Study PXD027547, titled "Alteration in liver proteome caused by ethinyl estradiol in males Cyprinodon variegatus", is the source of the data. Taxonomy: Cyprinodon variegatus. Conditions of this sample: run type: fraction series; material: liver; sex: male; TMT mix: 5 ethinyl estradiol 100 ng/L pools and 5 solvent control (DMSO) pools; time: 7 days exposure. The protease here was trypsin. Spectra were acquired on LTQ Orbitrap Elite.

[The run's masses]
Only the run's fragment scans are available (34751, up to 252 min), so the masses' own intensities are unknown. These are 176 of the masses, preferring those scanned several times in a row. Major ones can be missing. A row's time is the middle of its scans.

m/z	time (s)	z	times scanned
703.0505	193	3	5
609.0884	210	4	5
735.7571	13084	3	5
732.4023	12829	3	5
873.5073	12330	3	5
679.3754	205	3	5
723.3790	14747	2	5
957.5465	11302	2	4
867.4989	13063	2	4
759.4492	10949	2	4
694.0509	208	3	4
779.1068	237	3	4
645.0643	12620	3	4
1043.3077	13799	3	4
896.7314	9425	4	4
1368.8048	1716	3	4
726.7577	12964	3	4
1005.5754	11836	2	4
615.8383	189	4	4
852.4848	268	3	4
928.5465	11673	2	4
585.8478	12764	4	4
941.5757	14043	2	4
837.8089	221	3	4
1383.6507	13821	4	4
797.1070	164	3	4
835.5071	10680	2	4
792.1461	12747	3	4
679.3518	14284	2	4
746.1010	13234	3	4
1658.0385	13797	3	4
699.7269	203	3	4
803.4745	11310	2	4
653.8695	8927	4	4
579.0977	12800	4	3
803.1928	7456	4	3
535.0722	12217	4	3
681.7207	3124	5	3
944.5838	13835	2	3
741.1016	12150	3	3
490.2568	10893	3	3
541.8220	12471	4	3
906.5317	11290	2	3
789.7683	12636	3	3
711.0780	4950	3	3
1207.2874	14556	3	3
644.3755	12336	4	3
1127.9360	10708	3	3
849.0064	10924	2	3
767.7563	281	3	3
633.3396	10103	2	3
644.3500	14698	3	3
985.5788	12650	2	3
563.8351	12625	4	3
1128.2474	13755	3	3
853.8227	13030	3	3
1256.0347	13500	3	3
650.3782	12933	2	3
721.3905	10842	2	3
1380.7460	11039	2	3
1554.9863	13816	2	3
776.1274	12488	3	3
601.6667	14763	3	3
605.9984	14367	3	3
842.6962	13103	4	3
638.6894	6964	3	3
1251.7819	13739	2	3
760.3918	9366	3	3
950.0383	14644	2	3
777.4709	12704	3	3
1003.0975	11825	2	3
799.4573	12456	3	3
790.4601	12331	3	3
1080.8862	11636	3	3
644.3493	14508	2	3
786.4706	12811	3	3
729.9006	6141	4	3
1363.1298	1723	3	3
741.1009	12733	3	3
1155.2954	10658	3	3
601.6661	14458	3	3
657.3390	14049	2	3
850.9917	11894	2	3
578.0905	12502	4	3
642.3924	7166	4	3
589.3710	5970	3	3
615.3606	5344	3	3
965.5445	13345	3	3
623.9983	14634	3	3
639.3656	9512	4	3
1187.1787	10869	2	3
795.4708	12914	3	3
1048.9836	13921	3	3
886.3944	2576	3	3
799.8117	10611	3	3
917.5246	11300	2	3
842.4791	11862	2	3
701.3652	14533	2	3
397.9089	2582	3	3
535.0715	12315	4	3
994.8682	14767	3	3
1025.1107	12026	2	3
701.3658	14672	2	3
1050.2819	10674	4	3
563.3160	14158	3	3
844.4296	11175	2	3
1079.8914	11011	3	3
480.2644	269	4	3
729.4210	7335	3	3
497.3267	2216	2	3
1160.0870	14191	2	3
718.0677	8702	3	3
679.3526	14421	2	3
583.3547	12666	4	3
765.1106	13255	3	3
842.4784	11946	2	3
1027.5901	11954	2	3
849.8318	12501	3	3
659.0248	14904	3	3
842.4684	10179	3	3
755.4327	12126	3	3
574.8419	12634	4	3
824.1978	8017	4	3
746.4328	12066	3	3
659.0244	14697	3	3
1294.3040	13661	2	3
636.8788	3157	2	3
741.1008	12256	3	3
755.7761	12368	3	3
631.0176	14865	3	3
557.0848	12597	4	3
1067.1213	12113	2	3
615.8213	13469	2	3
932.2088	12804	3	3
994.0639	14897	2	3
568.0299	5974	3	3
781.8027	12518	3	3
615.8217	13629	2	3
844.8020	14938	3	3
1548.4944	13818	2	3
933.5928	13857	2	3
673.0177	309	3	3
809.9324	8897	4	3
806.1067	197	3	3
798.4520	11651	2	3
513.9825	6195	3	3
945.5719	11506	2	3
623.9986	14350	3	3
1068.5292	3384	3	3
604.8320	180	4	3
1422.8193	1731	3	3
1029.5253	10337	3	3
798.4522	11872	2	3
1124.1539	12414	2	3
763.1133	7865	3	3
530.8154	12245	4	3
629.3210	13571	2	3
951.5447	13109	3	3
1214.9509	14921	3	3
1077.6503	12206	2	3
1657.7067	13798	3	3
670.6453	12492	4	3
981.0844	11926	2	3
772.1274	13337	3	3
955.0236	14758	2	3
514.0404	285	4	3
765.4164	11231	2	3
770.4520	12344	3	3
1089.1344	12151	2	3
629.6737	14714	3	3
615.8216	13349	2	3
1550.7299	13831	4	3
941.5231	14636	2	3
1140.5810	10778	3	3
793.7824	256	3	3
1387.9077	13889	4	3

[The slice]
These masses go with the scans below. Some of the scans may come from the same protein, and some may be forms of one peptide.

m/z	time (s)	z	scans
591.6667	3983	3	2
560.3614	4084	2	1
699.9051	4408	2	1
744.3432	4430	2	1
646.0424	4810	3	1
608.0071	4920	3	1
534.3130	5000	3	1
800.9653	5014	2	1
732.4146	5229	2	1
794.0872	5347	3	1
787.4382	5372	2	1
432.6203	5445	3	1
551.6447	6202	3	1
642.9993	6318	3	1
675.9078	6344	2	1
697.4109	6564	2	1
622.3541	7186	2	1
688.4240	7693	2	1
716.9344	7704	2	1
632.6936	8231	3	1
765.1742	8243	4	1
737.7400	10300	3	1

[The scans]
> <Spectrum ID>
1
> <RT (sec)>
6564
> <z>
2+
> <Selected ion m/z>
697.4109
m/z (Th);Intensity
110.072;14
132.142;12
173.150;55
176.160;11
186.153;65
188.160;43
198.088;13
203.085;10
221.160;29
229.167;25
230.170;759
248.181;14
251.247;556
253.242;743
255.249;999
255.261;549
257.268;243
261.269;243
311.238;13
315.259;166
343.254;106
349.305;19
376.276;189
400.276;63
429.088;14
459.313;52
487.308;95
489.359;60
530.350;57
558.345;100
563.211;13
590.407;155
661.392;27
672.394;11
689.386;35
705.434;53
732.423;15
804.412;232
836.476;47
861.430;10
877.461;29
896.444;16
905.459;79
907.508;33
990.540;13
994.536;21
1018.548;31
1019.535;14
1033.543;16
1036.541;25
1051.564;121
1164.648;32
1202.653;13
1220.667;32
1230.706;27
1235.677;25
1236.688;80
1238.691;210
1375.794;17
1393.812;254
Top hit: [TMT6plex]-IGSAMDTLK[TMT6plex]
P(correct): 99%
Other contenders: none
Explained peaks:
- 376.276: y1
- 489.359: y2
- 590.407: y3
- 705.434: y4
- 836.476: y5
- 907.508: y6
- 994.536: y7
- 1051.564: y8
- 343.254: b1
- 400.276: b2
- 487.308: b3
- 558.345: b4
- 689.386: b5
- 804.412: b6
- 905.459: b7
- 1018.548: b8
- 315.259: a1
- 459.313: a3
- 530.350: a4
- 661.392: a5
- 877.461: a7
- 1393.812: precursor
- 230.170: intact tag

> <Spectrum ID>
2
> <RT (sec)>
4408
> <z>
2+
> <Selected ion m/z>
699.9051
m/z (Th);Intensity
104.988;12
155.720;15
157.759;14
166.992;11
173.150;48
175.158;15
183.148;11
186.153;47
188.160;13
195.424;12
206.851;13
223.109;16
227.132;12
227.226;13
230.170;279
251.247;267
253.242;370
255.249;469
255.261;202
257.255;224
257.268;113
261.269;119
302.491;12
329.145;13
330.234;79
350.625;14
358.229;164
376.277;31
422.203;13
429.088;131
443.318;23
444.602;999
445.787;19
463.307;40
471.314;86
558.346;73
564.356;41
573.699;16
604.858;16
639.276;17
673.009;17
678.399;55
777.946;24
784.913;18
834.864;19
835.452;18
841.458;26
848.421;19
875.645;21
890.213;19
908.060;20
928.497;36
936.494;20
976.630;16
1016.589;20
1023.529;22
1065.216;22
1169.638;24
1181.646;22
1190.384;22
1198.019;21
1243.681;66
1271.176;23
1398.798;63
Top hit: [TMT6plex]-QLSYNTSK[TMT6plex]
P(correct): 99%
Other contenders: none
Explained peaks:
- 376.277: y1
- 463.307: y2
- 564.356: y3
- 678.399: y4
- 841.458: y5
- 928.497: y6
- 358.229: b1
- 471.314: b2
- 558.346: b3
- 835.452: b5
- 936.494: b6
- 1023.529: b7
- 330.234: a1
- 443.318: a2
- 1398.798: precursor
- 230.170: intact tag

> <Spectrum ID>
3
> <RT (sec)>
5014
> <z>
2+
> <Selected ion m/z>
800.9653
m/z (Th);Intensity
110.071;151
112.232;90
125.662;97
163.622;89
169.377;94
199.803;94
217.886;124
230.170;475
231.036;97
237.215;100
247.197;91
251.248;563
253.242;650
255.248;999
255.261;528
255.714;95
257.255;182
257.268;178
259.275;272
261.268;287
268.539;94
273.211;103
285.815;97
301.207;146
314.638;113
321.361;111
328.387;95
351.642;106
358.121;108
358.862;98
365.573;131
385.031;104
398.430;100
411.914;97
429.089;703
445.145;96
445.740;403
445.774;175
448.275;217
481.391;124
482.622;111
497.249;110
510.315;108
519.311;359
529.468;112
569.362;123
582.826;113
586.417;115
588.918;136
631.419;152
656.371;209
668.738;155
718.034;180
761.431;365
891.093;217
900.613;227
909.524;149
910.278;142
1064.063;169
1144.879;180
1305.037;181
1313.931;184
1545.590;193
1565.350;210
Top hit: [TMT6plex]-AFAHALGEAGAK[TMT6plex]
P(correct): 90%
Other contenders: none
Explained peaks:
- 761.431: y6
- 301.207: b1
- 448.275: b2
- 519.311: b3
- 656.371: b4
- 273.211: a1
- 110.071: H immonium
- 230.170: intact tag

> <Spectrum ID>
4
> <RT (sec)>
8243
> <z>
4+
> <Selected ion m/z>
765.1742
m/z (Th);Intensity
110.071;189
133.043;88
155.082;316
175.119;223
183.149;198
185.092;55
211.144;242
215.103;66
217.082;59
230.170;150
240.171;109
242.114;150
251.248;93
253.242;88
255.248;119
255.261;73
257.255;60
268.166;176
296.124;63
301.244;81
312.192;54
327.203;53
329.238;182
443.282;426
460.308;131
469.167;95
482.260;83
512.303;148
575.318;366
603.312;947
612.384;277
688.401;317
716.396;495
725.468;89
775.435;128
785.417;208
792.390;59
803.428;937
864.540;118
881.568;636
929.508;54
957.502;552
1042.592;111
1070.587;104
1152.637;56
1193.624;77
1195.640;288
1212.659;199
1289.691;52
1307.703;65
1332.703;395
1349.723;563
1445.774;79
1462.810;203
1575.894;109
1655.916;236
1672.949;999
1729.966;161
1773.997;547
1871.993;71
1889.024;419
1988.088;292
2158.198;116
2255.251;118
Top hit: [TMT6plex]-VNC[Carbamidomethyl]ISPGIVDTPLIHSEDLRPLVQR
P(correct): 99%
Other contenders: none
Explained peaks:
- 175.119: y1
- 612.384: y5
- 881.568: y7
- 1212.659: y10
- 1349.723: y11
- 1462.810: y12
- 1575.894: y13
- 1672.949: y14
- 1773.997: y15
- 1889.024: y16
- 1988.088: y17
- 2158.198: y19
- 2255.251: y20
- 329.238: b1
- 443.282: b2
- 603.312: b3
- 716.396: b4
- 803.428: b5
- 957.502: b7
- 1070.587: b8
- 864.540: y7-NH3
- 1195.640: y10-NH3
- 1332.703: y11-NH3
- 1445.774: y12-NH3
- 1655.916: y14-NH3
- 1871.993: y16-NH3
- 785.417: b5-H2O
- 1152.637: b9-NH3
- 301.244: a1
- 575.318: a3
- 688.401: a4
- 775.435: a5
- 929.508: a7
- 1042.592: a8
- 155.082: internal-PG
- 183.149: internal-PL-CO
- 185.092: internal-SP
- 211.144: internal-PL
- 215.103: internal-VD
- 217.082: internal-DT
- 242.114: internal-SPG
- 268.166: internal-PGI
- 312.192: internal-TPL
- 469.167: internal-HSED
- 482.260: internal-PGIVD
- 110.071: H immonium
- 133.043: C(cam) immonium
- 230.170: intact tag

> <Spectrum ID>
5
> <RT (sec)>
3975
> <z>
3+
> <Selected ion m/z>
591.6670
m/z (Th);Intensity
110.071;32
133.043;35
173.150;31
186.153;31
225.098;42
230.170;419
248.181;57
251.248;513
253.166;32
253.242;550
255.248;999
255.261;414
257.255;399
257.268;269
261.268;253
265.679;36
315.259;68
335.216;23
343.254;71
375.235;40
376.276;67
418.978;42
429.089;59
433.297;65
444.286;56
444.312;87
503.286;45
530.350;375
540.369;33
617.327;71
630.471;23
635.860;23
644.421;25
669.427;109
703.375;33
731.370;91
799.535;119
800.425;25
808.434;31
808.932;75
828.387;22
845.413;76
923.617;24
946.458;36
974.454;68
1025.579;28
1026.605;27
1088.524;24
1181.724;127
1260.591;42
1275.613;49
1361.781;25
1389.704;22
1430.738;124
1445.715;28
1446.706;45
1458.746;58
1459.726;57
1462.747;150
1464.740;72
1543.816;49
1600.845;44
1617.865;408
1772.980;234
Top hit: [TMT6plex]-LC[Carbamidomethyl]NNNEIRPGK[TMT6plex]
P(correct): 99%
Other contenders: none
Explained peaks:
- 376.276: y1
- 433.297: y2
- 530.350: y3
- 265.679: y3++
- 799.535: y5
- 635.860: y9++
- 1430.738: y10
- 343.254: b1
- 503.286: b2
- 617.327: b3
- 731.370: b4
- 845.413: b5
- 974.454: b6
- 669.427: y4-NH3
- 335.216: y4-NH3++
- 828.387: b5-NH3
- 315.259: a1
- 703.375: a4
- 946.458: a6
- 1772.980: precursor
- 133.043: C(cam) immonium
- 230.170: intact tag

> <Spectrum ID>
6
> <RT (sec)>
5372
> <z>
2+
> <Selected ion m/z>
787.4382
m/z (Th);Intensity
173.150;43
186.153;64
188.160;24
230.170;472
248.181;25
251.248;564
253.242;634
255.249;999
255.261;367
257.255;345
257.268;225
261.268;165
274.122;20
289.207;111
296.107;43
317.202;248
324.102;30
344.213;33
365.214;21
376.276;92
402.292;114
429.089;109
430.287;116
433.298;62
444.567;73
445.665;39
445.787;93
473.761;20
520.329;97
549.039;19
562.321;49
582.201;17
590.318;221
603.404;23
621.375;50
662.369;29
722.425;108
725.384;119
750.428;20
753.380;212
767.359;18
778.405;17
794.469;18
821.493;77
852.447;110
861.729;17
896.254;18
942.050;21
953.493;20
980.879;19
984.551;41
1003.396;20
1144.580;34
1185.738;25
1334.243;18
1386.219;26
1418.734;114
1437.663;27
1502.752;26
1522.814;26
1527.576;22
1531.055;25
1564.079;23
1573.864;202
Top hit: [TMT6plex]-SIC[Carbamidomethyl]YVTTSGK[TMT6plex]
P(correct): 99%
Other contenders: none
Explained peaks:
- 376.276: y1
- 433.298: y2
- 520.329: y3
- 621.375: y4
- 722.425: y5
- 821.493: y6
- 984.551: y7
- 1144.580: y8
- 317.202: b1
- 430.287: b2
- 590.318: b3
- 753.380: b4
- 852.447: b5
- 953.493: b6
- 289.207: a1
- 402.292: a2
- 562.321: a3
- 725.384: a4
- 1573.864: precursor
- 230.170: intact tag

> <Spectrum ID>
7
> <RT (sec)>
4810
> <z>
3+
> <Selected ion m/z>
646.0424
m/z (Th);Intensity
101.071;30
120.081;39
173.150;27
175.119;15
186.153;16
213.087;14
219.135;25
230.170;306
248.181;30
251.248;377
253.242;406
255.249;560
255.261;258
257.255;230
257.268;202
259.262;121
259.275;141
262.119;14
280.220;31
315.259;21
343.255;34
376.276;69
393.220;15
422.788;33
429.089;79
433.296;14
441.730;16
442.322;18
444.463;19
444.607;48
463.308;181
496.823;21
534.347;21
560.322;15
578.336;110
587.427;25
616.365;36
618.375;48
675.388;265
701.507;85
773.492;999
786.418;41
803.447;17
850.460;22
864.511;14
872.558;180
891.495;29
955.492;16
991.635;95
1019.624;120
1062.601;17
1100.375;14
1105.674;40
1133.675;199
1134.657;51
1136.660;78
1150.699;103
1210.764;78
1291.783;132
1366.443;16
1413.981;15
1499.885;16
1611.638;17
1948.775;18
Top hit: [TMT6plex]-K[TMT6plex]ADVFNQPDSK[TMT6plex]
P(correct): 99%
Other contenders: none
Explained peaks:
- 376.276: y1
- 463.308: y2
- 578.336: y3
- 675.388: y4
- 803.447: y5
- 587.427: b1
- 773.492: b3
- 872.558: b4
- 1019.624: b5
- 1133.675: b6
- 560.322: y3-H2O
- 786.418: y5-NH3
- 393.220: y5-H2O++
- 991.635: a5
- 1105.674: a6
- 101.071: Q immonium
- 120.081: F immonium
- 230.170: intact tag

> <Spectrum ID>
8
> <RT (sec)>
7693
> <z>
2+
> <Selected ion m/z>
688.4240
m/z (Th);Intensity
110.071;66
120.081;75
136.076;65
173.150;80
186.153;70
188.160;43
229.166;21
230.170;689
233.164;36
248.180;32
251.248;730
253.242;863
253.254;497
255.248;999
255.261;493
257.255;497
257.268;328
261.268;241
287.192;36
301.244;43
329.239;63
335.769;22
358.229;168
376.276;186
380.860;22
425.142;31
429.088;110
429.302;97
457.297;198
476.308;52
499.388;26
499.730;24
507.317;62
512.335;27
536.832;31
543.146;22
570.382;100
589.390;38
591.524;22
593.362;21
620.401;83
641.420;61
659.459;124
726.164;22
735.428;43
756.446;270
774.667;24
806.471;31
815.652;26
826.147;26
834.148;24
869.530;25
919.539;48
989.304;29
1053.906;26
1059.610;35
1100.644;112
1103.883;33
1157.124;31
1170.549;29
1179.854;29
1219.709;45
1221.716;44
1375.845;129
Top hit: [TMT6plex]-GAVLADIMK[TMT6plex]
P(correct): 99%
Other contenders: none
Explained peaks:
- 376.276: y1
- 507.317: y2
- 620.401: y3
- 735.428: y4
- 806.471: y5
- 287.192: b1
- 358.229: b2
- 457.297: b3
- 570.382: b4
- 641.420: b5
- 756.446: b6
- 869.530: b7
- 429.302: a3
- 1375.845: precursor
- 230.170: intact tag

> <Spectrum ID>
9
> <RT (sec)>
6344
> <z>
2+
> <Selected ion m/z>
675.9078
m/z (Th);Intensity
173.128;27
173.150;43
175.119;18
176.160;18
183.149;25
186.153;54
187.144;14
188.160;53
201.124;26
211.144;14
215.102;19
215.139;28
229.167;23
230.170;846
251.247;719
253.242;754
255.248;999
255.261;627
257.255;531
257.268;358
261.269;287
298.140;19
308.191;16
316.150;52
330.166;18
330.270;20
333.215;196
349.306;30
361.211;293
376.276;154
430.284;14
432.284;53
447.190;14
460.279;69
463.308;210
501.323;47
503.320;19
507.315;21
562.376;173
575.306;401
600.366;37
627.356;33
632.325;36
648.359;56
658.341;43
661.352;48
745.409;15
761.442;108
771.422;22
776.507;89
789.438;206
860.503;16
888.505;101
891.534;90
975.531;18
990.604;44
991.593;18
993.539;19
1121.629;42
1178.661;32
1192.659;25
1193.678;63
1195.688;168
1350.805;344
Top hit: [TMT6plex]-MVDTIVSK[TMT6plex]
P(correct): 99%
Other contenders: none
Explained peaks:
- 376.276: y1
- 463.308: y2
- 562.376: y3
- 776.507: y5
- 891.534: y6
- 990.604: y7
- 361.211: b1
- 460.279: b2
- 575.306: b3
- 789.438: b5
- 888.505: b6
- 975.531: b7
- 658.341: b4-H2O
- 771.422: b5-H2O
- 333.215: a1
- 432.284: a2
- 761.442: a5
- 1350.805: precursor
- 298.140: internal-VDT-H2O
- 316.150: internal-VDT
- 330.166: internal-DTI
- 230.170: intact tag

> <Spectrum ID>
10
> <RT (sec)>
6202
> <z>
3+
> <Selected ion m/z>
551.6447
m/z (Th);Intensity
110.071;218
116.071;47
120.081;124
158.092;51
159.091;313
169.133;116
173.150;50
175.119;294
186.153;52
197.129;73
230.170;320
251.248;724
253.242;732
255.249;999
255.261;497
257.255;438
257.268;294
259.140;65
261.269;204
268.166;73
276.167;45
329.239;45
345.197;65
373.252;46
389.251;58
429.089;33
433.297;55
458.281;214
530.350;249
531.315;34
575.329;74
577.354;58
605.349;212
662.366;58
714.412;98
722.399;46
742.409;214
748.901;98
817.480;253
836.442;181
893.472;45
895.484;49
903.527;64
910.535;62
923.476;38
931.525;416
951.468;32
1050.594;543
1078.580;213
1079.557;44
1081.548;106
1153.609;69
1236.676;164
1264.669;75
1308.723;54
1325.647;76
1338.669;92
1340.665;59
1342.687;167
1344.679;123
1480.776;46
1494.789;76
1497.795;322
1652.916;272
Top hit: [TMT6plex]-DK[TMT6plex]DNFWLTR
P(correct): 99%
Other contenders: none
Explained peaks:
- 175.119: y1
- 276.167: y2
- 389.251: y3
- 575.329: y4
- 722.399: y5
- 836.442: y6
- 951.468: y7
- 1308.723: y8
- 345.197: b1
- 817.480: b3
- 931.525: b4
- 1264.669: b6
- 158.092: y1-NH3
- 259.140: y2-NH3
- 903.527: a4
- 1236.676: a6
- 1652.916: precursor
- 120.081: F immonium
- 159.091: W immonium
- 230.170: intact tag

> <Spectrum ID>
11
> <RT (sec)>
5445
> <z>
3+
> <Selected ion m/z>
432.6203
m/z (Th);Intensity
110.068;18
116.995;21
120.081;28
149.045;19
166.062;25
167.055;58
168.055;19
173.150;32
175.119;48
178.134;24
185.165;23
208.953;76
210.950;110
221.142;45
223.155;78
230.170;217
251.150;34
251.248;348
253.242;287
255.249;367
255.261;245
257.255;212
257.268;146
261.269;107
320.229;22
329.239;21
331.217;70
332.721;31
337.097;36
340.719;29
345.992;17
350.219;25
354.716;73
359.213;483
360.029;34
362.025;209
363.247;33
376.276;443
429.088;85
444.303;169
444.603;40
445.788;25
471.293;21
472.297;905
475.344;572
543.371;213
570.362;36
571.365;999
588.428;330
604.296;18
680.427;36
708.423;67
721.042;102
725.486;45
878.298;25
Top hit: [TMT6plex]-ELVHLVK[TMT6plex]
P(correct): 99%
Other contenders: none
Explained peaks:
- 376.276: y1
- 475.344: y2
- 588.428: y3
- 725.486: y4
- 363.247: y4++
- 359.213: b1
- 472.297: b2
- 571.365: b3
- 708.423: b4
- 354.716: b4++
- 331.217: a1
- 444.303: a2
- 543.371: a3
- 680.427: a4
- 223.155: internal-HL-CO
- 251.150: internal-HL
- 350.219: internal-LVH
- 230.170: intact tag

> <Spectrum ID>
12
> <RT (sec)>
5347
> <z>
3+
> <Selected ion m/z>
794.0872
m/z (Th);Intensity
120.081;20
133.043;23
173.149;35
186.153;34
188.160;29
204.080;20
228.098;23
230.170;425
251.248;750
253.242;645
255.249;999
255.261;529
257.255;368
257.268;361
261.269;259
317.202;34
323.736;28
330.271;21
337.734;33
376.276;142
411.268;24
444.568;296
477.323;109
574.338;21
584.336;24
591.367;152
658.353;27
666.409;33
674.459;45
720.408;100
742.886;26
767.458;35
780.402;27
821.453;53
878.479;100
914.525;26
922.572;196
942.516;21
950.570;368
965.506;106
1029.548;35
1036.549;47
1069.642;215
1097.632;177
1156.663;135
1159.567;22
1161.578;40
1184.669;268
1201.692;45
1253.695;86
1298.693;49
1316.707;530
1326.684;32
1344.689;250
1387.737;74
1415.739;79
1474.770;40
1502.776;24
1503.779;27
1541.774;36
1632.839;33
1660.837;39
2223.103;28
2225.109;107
Top hit: [TMT6plex]-SK[TMT6plex]FEFSC[Carbamidomethyl]ASGTENTK[TMT6plex]
P(correct): 99%
Other contenders: none
Explained peaks:
- 376.276: y1
- 477.323: y2
- 591.367: y3
- 720.408: y4
- 821.453: y5
- 878.479: y6
- 965.506: y7
- 1036.549: y8
- 317.202: b1
- 674.459: b2
- 337.734: b2++
- 411.268: b3++
- 950.570: b4
- 1097.632: b5
- 1184.669: b6
- 1344.689: b7
- 1415.739: b8
- 1502.776: b9
- 780.402: b10++
- 1660.837: b11
- 574.338: y3-NH3
- 1326.684: b7-H2O
- 742.886: b9-H2O++
- 1541.774: b10-H2O
- 922.572: a4
- 1069.642: a5
- 1316.707: a7
- 1387.737: a8
- 1474.770: a9
- 1632.839: a11
- 120.081: F immonium
- 133.043: C(cam) immonium
- 230.170: intact tag
- 1503.779: b9 isotope

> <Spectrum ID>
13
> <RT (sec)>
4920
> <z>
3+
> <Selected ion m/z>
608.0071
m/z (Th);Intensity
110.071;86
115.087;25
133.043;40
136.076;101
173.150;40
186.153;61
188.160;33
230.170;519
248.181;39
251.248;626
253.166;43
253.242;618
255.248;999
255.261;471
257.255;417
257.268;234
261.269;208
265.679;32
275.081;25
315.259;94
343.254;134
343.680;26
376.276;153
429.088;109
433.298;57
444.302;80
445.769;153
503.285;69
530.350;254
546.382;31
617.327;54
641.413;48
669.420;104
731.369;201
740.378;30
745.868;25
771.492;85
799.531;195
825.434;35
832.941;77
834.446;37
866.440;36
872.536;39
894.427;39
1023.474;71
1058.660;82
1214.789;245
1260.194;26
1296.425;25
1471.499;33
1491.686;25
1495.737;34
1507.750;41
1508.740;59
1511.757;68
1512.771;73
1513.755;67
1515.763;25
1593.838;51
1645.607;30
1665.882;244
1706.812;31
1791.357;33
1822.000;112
Top hit: [TMT6plex]-LC[Carbamidomethyl]NNYEIRPGK[TMT6plex]
P(correct): 99%
Other contenders: none
Explained peaks:
- 376.276: y1
- 433.298: y2
- 530.350: y3
- 265.679: y3++
- 799.531: y5
- 740.378: y10++
- 343.254: b1
- 503.285: b2
- 617.327: b3
- 731.369: b4
- 894.427: b5
- 1023.474: b6
- 669.420: y4-NH3
- 315.259: a1
- 866.440: a5
- 1822.000: precursor
- 133.043: C(cam) immonium
- 136.076: Y immonium
- 230.170: intact tag

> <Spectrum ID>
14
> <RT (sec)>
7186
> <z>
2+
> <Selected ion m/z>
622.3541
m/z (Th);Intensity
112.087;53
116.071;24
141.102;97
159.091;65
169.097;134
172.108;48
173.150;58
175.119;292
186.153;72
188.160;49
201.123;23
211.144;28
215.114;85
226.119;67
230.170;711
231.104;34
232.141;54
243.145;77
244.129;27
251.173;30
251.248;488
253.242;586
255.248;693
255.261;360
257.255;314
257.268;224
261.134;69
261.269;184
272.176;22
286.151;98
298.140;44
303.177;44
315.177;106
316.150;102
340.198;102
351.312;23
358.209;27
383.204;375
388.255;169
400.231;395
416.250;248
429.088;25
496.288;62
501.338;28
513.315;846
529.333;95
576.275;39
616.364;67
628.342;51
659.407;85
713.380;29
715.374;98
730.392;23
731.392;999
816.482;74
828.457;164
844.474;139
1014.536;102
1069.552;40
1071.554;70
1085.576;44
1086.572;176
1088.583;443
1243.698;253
Top hit: [TMT6plex]-WLSDIPAGR
P(correct): 99%
Other contenders: none
Explained peaks:
- 175.119: y1
- 232.141: y2
- 303.177: y3
- 400.231: y4
- 513.315: y5
- 628.342: y6
- 715.374: y7
- 828.457: y8
- 416.250: b1
- 529.333: b2
- 616.364: b3
- 731.392: b4
- 844.474: b5
- 215.114: y2-NH3
- 286.151: y3-NH3
- 383.204: y4-NH3
- 496.288: y5-NH3
- 713.380: b4-H2O
- 388.255: a1
- 501.338: a2
- 816.482: a5
- 1243.698: precursor
- 141.102: internal-PA-CO
- 169.097: internal-PA
- 201.123: internal-LS
- 211.144: internal-IP
- 226.119: internal-PAG
- 298.140: internal-LSD-H2O
- 316.150: internal-LSD
- 112.087: R-NH3 immonium
- 159.091: W immonium
- 230.170: intact tag

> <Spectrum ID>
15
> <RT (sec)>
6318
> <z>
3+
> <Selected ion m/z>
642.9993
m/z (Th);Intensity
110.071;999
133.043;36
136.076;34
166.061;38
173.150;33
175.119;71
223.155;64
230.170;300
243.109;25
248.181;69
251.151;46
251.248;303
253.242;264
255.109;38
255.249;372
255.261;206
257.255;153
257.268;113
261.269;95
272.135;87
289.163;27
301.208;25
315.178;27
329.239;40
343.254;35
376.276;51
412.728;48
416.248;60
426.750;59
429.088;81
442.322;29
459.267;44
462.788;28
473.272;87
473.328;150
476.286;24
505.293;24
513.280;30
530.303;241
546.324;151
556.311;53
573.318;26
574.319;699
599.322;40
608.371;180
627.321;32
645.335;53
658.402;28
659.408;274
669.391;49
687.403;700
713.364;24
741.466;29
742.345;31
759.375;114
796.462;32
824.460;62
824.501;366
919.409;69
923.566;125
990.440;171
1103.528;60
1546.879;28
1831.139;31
Top hit: [TMT6plex]-WGTIHIAC[Carbamidomethyl]NN[Deamidated]AGINR
P(correct): 95%
Other contenders: none
Explained peaks:
- 175.119: y1
- 289.163: y2
- 459.267: y4
- 530.303: y5
- 645.335: y6
- 759.375: y7
- 919.409: y8
- 990.440: y9
- 1103.528: y10
- 416.248: b1
- 473.272: b2
- 574.319: b3
- 687.403: b4
- 824.460: b5
- 412.728: b5++
- 272.135: y2-NH3
- 513.280: y5-NH3
- 742.345: y7-NH3
- 556.311: b3-H2O
- 669.391: b4-H2O
- 546.324: a3
- 659.408: a4
- 796.462: a5
- 223.155: internal-IH-CO
- 251.151: internal-IH
- 110.071: H immonium
- 133.043: C(cam) immonium
- 230.170: intact tag

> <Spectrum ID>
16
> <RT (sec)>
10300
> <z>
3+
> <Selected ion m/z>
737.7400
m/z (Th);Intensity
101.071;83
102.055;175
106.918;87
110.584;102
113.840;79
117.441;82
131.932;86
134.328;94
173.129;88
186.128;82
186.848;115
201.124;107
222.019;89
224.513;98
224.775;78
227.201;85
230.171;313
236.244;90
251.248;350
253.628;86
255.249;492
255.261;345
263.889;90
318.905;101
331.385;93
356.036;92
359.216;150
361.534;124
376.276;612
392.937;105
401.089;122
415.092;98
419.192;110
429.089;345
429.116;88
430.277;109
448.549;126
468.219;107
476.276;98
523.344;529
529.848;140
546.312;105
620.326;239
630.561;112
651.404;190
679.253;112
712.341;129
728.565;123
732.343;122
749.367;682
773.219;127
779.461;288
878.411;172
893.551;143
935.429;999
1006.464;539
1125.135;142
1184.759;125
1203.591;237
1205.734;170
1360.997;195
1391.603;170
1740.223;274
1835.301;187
Top hit: [TMT6plex]-EFNEEGALTVLQQFK[TMT6plex]
P(correct): 99%
Other contenders: none
Explained peaks:
- 376.276: y1
- 523.344: y2
- 651.404: y3
- 779.461: y4
- 1205.734: y8
- 359.216: b1
- 620.326: b3
- 749.367: b4
- 878.411: b5
- 935.429: b6
- 1006.464: b7
- 732.343: b4-NH3
- 173.129: internal-TV-CO
- 201.124: internal-TV
- 101.071: Q immonium
- 102.055: E immonium
- 230.171: intact tag

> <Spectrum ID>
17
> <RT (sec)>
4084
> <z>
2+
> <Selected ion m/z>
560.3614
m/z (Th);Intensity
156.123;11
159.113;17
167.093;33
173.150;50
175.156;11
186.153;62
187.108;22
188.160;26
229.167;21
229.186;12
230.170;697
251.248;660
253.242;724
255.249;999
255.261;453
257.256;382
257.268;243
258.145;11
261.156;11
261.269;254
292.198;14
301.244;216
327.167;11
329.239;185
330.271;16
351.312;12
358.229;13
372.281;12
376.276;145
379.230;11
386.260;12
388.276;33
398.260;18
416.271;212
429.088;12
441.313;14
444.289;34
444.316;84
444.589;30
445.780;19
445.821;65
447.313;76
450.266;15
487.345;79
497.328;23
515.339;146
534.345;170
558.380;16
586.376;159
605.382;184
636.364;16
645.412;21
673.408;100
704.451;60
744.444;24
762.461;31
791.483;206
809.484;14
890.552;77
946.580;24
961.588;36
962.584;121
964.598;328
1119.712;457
Top hit: [TMT6plex]-VSVASAK[TMT6plex]
P(correct): 99%
Other contenders: none
Explained peaks:
- 376.276: y1
- 447.313: y2
- 534.345: y3
- 605.382: y4
- 704.451: y5
- 791.483: y6
- 329.239: b1
- 416.271: b2
- 515.339: b3
- 586.376: b4
- 673.408: b5
- 744.444: b6
- 398.260: b2-H2O
- 497.328: b3-H2O
- 301.244: a1
- 388.276: a2
- 487.345: a3
- 558.380: a4
- 645.412: a5
- 1119.712: precursor
- 258.145: internal-SVA
- 230.170: intact tag

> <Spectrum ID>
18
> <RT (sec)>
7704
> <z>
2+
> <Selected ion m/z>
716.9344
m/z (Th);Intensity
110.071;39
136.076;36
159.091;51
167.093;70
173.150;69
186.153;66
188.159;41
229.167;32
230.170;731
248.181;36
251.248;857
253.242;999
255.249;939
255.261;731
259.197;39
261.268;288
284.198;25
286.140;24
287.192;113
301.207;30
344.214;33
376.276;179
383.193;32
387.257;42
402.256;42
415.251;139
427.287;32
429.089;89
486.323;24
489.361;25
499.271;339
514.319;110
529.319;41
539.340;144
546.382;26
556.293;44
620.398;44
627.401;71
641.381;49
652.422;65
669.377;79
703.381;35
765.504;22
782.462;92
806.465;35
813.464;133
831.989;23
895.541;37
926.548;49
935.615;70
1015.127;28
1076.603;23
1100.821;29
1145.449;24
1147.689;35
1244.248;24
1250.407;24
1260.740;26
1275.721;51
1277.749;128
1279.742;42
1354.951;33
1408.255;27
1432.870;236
Compared with scan 8, this peptide measures about 57.02 Da heavier. The peaks in common include that scan's b1, y1, y3 and y5. Moved by the same mass: that scan's b2 to 415.251 (b3 here), b3 to 514.319 (b4 here), b4 to 627.401 (b5 here), b6 to 813.464 (b7 here), b7 to 926.548 (b8 here).
Top hit: [TMT6plex]-GGAVLADIMK[TMT6plex]
P(correct): 90%
Other contenders: none
Explained peaks:
- 376.276: y1
- 620.398: y3
- 806.465: y5
- 287.192: b1
- 344.214: b2
- 415.251: b3
- 514.319: b4
- 627.401: b5
- 813.464: b7
- 926.548: b8
- 259.197: a1
- 387.257: a3
- 486.323: a4
- 230.170: intact tag

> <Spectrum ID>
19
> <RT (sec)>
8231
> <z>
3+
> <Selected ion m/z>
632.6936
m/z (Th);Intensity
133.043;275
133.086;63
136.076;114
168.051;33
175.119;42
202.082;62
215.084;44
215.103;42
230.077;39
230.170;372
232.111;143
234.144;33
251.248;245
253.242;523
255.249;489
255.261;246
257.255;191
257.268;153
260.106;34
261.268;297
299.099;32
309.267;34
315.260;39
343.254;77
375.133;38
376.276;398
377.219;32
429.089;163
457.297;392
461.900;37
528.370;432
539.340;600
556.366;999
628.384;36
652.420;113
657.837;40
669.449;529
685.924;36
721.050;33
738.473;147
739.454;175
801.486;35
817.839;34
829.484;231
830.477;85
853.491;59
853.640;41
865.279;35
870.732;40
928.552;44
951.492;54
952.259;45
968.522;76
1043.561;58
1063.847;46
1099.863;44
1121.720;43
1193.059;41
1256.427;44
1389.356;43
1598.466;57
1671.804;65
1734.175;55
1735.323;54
Top hit: [TMT6plex]-LGGVIC[Carbamidomethyl]VDNSLYK[TMT6plex]
P(correct): 99%
Other contenders: none
Explained peaks:
- 376.276: y1
- 539.340: y2
- 652.420: y3
- 739.454: y4
- 853.491: y5
- 968.522: y6
- 343.254: b1
- 457.297: b3
- 556.366: b4
- 669.449: b5
- 829.484: b6
- 928.552: b7
- 1043.561: b8
- 951.492: y6-NH3
- 315.260: a1
- 528.370: a4
- 801.486: a6
- 202.082: internal-NS
- 215.103: internal-VD
- 230.077: internal-DN
- 232.111: internal-C[Carbamidomethyl]V-CO
- 260.106: internal-C[Carbamidomethyl]V
- 375.133: internal-C[Carbamidomethyl]VD
- 133.043: C(cam) immonium
- 136.076: Y immonium
- 230.170: intact tag

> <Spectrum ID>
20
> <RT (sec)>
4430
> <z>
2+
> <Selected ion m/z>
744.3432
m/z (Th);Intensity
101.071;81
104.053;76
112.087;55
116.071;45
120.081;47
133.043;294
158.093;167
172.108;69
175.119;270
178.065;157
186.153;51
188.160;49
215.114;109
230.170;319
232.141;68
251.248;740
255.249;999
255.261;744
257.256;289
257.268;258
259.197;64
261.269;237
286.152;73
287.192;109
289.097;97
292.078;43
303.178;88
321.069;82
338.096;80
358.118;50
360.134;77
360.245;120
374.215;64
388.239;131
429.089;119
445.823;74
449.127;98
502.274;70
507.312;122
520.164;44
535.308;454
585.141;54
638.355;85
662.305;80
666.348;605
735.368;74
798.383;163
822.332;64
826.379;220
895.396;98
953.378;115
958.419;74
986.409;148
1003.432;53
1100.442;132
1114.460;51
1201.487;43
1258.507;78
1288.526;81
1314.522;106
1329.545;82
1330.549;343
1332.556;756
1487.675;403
Top hit: [TMT6plex]-GTFMC[Carbamidomethyl]C[Carbamidomethyl]QAAGR
P(correct): 99%
Other contenders: none
Explained peaks:
- 175.119: y1
- 232.141: y2
- 303.178: y3
- 374.215: y4
- 502.274: y5
- 662.305: y6
- 822.332: y7
- 953.378: y8
- 1100.442: y9
- 1201.487: y10
- 287.192: b1
- 388.239: b2
- 535.308: b3
- 666.348: b4
- 826.379: b5
- 986.409: b6
- 1114.460: b7
- 158.093: y1-NH3
- 215.114: y2-NH3
- 286.152: y3-NH3
- 259.197: a1
- 360.245: a2
- 507.312: a3
- 638.355: a4
- 798.383: a5
- 958.419: a6
- 1487.675: precursor
- 360.134: internal-C[Carbamidomethyl]QA
- 449.127: internal-C[Carbamidomethyl]C[Carbamidomethyl]Q
- 520.164: internal-C[Carbamidomethyl]C[Carbamidomethyl]QA
- 101.071: Q immonium
- 104.053: M immonium
- 112.087: R-NH3 immonium
- 120.081: F immonium
- 133.043: C(cam) immonium
- 230.170: intact tag

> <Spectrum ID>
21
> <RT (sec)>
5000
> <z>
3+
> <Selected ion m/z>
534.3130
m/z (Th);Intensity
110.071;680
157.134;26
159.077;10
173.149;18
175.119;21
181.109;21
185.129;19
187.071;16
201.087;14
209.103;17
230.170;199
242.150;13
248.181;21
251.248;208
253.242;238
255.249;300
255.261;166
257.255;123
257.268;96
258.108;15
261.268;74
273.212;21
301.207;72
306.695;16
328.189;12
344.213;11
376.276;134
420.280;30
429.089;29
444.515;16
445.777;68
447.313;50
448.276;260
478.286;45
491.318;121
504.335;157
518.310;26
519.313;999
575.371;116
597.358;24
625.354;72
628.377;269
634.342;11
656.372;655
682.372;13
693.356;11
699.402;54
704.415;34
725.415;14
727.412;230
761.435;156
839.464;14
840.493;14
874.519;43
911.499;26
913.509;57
The same neutral mass as scan 3, in a different charge state and at about the same time. Shared peaks include scan 3's b1, b2, b3, b4 and y6.
Top hit: [TMT6plex]-AFAHALGEAGAK[TMT6plex]
P(correct): 99%
Other contenders: none
Explained peaks:
- 376.276: y1
- 447.313: y2
- 504.335: y3
- 575.371: y4
- 704.415: y5
- 761.435: y6
- 874.519: y7
- 301.207: b1
- 448.276: b2
- 519.313: b3
- 656.372: b4
- 727.412: b5
- 840.493: b6
- 273.212: a1
- 420.280: a2
- 491.318: a3
- 628.377: a4
- 157.134: internal-AL-CO
- 159.077: internal-GE-CO
- 181.109: internal-AH-CO
- 185.129: internal-AL
- 187.071: internal-GE
- 201.087: internal-EA
- 209.103: internal-AH
- 242.150: internal-ALG
- 258.108: internal-GEA
- 110.071: H immonium
- 230.170: intact tag

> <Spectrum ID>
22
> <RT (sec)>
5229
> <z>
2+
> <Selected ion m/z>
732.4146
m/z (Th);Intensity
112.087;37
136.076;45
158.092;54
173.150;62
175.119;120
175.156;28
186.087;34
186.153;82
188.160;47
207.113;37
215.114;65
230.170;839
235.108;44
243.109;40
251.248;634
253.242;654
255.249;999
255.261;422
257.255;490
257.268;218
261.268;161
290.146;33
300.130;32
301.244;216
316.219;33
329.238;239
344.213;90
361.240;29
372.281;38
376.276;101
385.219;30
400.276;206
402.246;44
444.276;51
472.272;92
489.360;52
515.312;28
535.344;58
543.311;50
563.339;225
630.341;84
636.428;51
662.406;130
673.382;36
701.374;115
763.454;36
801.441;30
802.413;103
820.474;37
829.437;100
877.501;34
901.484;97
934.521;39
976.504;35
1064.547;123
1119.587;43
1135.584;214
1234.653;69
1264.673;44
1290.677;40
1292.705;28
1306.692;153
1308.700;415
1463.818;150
Top hit: [TMT6plex]-VAYVTGGGQGIGR
P(correct): 99%
Other contenders: none
Explained peaks:
- 175.119: y1
- 402.246: y4
- 701.374: y8
- 802.413: y9
- 901.484: y10
- 1064.547: y11
- 1135.584: y12
- 329.238: b1
- 400.276: b2
- 563.339: b3
- 662.406: b4
- 763.454: b5
- 820.474: b6
- 877.501: b7
- 934.521: b8
- 158.092: y1-NH3
- 215.114: y2-NH3
- 385.219: y4-NH3
- 301.244: a1
- 372.281: a2
- 535.344: a3
- 1463.818: precursor
- 243.109: internal-GGQ
- 300.130: internal-GGGQ
- 112.087: R-NH3 immonium
- 136.076: Y immonium
- 230.170: intact tag
Likely also present: [TMT6plex]-NQASAQFLK[TMT6plex] (2+), giving y1 376.276, b2 472.272, y2 489.360, b3 543.311, b4 630.341, y3 636.428, b6 829.437, b7 976.504

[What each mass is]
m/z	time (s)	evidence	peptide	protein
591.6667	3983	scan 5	[TMT6plex]-LC[Carbamidomethyl]NNNEIRPGK[TMT6plex]	a variant or close relative of Heterogeneous nuclear ribonucleoprotein R (A0A3Q2D9Q3)
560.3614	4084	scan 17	[TMT6plex]-VSVASAK[TMT6plex]	D-arabinitol 2-dehydrogenase [ribulose-forming] (A0A3Q2EF93)
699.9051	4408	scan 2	[TMT6plex]-QLSYNTSK[TMT6plex]	D-arabinitol 2-dehydrogenase [ribulose-forming] (A0A3Q2EF93)
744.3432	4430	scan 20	[TMT6plex]-GTFMC[Carbamidomethyl]C[Carbamidomethyl]QAAGR	D-arabinitol 2-dehydrogenase [ribulose-forming] (A0A3Q2EF93)
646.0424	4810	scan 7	[TMT6plex]-K[TMT6plex]ADVFNQPDSK[TMT6plex]	Heterogeneous nuclear ribonucleoprotein R (A0A3Q2D9Q3)
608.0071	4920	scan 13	[TMT6plex]-LC[Carbamidomethyl]NNYEIRPGK[TMT6plex]	a variant or close relative of Heterogeneous nuclear ribonucleoprotein R (A0A3Q2D9Q3)
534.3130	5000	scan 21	[TMT6plex]-AFAHALGEAGAK[TMT6plex]	D-arabinitol 2-dehydrogenase [ribulose-forming] (A0A3Q2EF93)
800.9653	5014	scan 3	[TMT6plex]-AFAHALGEAGAK[TMT6plex]	D-arabinitol 2-dehydrogenase [ribulose-forming] (A0A3Q2EF93)
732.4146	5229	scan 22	[TMT6plex]-VAYVTGGGQGIGR	D-arabinitol 2-dehydrogenase [ribulose-forming] (A0A3Q2EF93)
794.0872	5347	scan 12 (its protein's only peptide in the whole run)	[TMT6plex]-SK[TMT6plex]FEFSC[Carbamidomethyl]ASGTENTK[TMT6plex]	Prostaglandin E synthase 3 (A0A3Q2DRN8) (rests on one peptide)
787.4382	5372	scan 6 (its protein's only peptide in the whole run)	[TMT6plex]-SIC[Carbamidomethyl]YVTTSGK[TMT6plex]	Poly [ADP-ribose] polymerase (A0A3Q2DKA8) (rests on one peptide)
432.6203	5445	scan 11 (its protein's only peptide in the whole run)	[TMT6plex]-ELVHLVK[TMT6plex]	Chitinase domain-containing protein 1 (A0A3Q2DW01) (rests on one peptide)
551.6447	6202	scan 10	[TMT6plex]-DK[TMT6plex]DNFWLTR	Actin-related protein 2 (A0A3Q2CAE7)
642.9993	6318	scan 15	[TMT6plex]-WGTIHIAC[Carbamidomethyl]NN[Deamidated]AGINR	D-arabinitol 2-dehydrogenase [ribulose-forming] (A0A3Q2EF93)
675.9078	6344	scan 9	[TMT6plex]-MVDTIVSK[TMT6plex]	D-arabinitol 2-dehydrogenase [ribulose-forming] (A0A3Q2EF93)
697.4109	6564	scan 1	[TMT6plex]-IGSAMDTLK[TMT6plex]	D-arabinitol 2-dehydrogenase [ribulose-forming] (A0A3Q2EF93)
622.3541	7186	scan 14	[TMT6plex]-WLSDIPAGR	D-arabinitol 2-dehydrogenase [ribulose-forming] (A0A3Q2EF93)
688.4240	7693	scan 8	[TMT6plex]-GAVLADIMK[TMT6plex]	Actin-related protein 2 (A0A3Q2CAE7)
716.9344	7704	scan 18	[TMT6plex]-GGAVLADIMK[TMT6plex]	Actin-related protein 2 (A0A3Q2CAE7)
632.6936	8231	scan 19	[TMT6plex]-LGGVIC[Carbamidomethyl]VDNSLYK[TMT6plex]	D-arabinitol 2-dehydrogenase [ribulose-forming] (A0A3Q2EF93)
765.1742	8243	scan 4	[TMT6plex]-VNC[Carbamidomethyl]ISPGIVDTPLIHSEDLRPLVQR	D-arabinitol 2-dehydrogenase [ribulose-forming] (A0A3Q2EF93)
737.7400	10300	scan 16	[TMT6plex]-EFNEEGALTVLQQFK[TMT6plex]	Heterogeneous nuclear ribonucleoprotein R (A0A3Q2D9Q3)

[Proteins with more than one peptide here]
- Scans 1, 2, 3, 4, 9, 14, 15, 17, 19, 20, 21 and 22: 11 peptides of D-arabinitol 2-dehydrogenase [ribulose-forming] (A0A3Q2EF93). These scans cover residues 165-173, 209-221, 267-273, 304-328, 369-391, 413-423, 450-457 and 478-511 of its 547 residues.
- Scans 5, 7, 13 and 16: 4 peptides of Heterogeneous nuclear ribonucleoprotein R (A0A3Q2D9Q3) or of its close relatives.
- Scans 8, 10 and 18: 3 peptides of Actin-related protein 2 (A0A3Q2CAE7). These scans cover residues 362-380 of its 399 residues.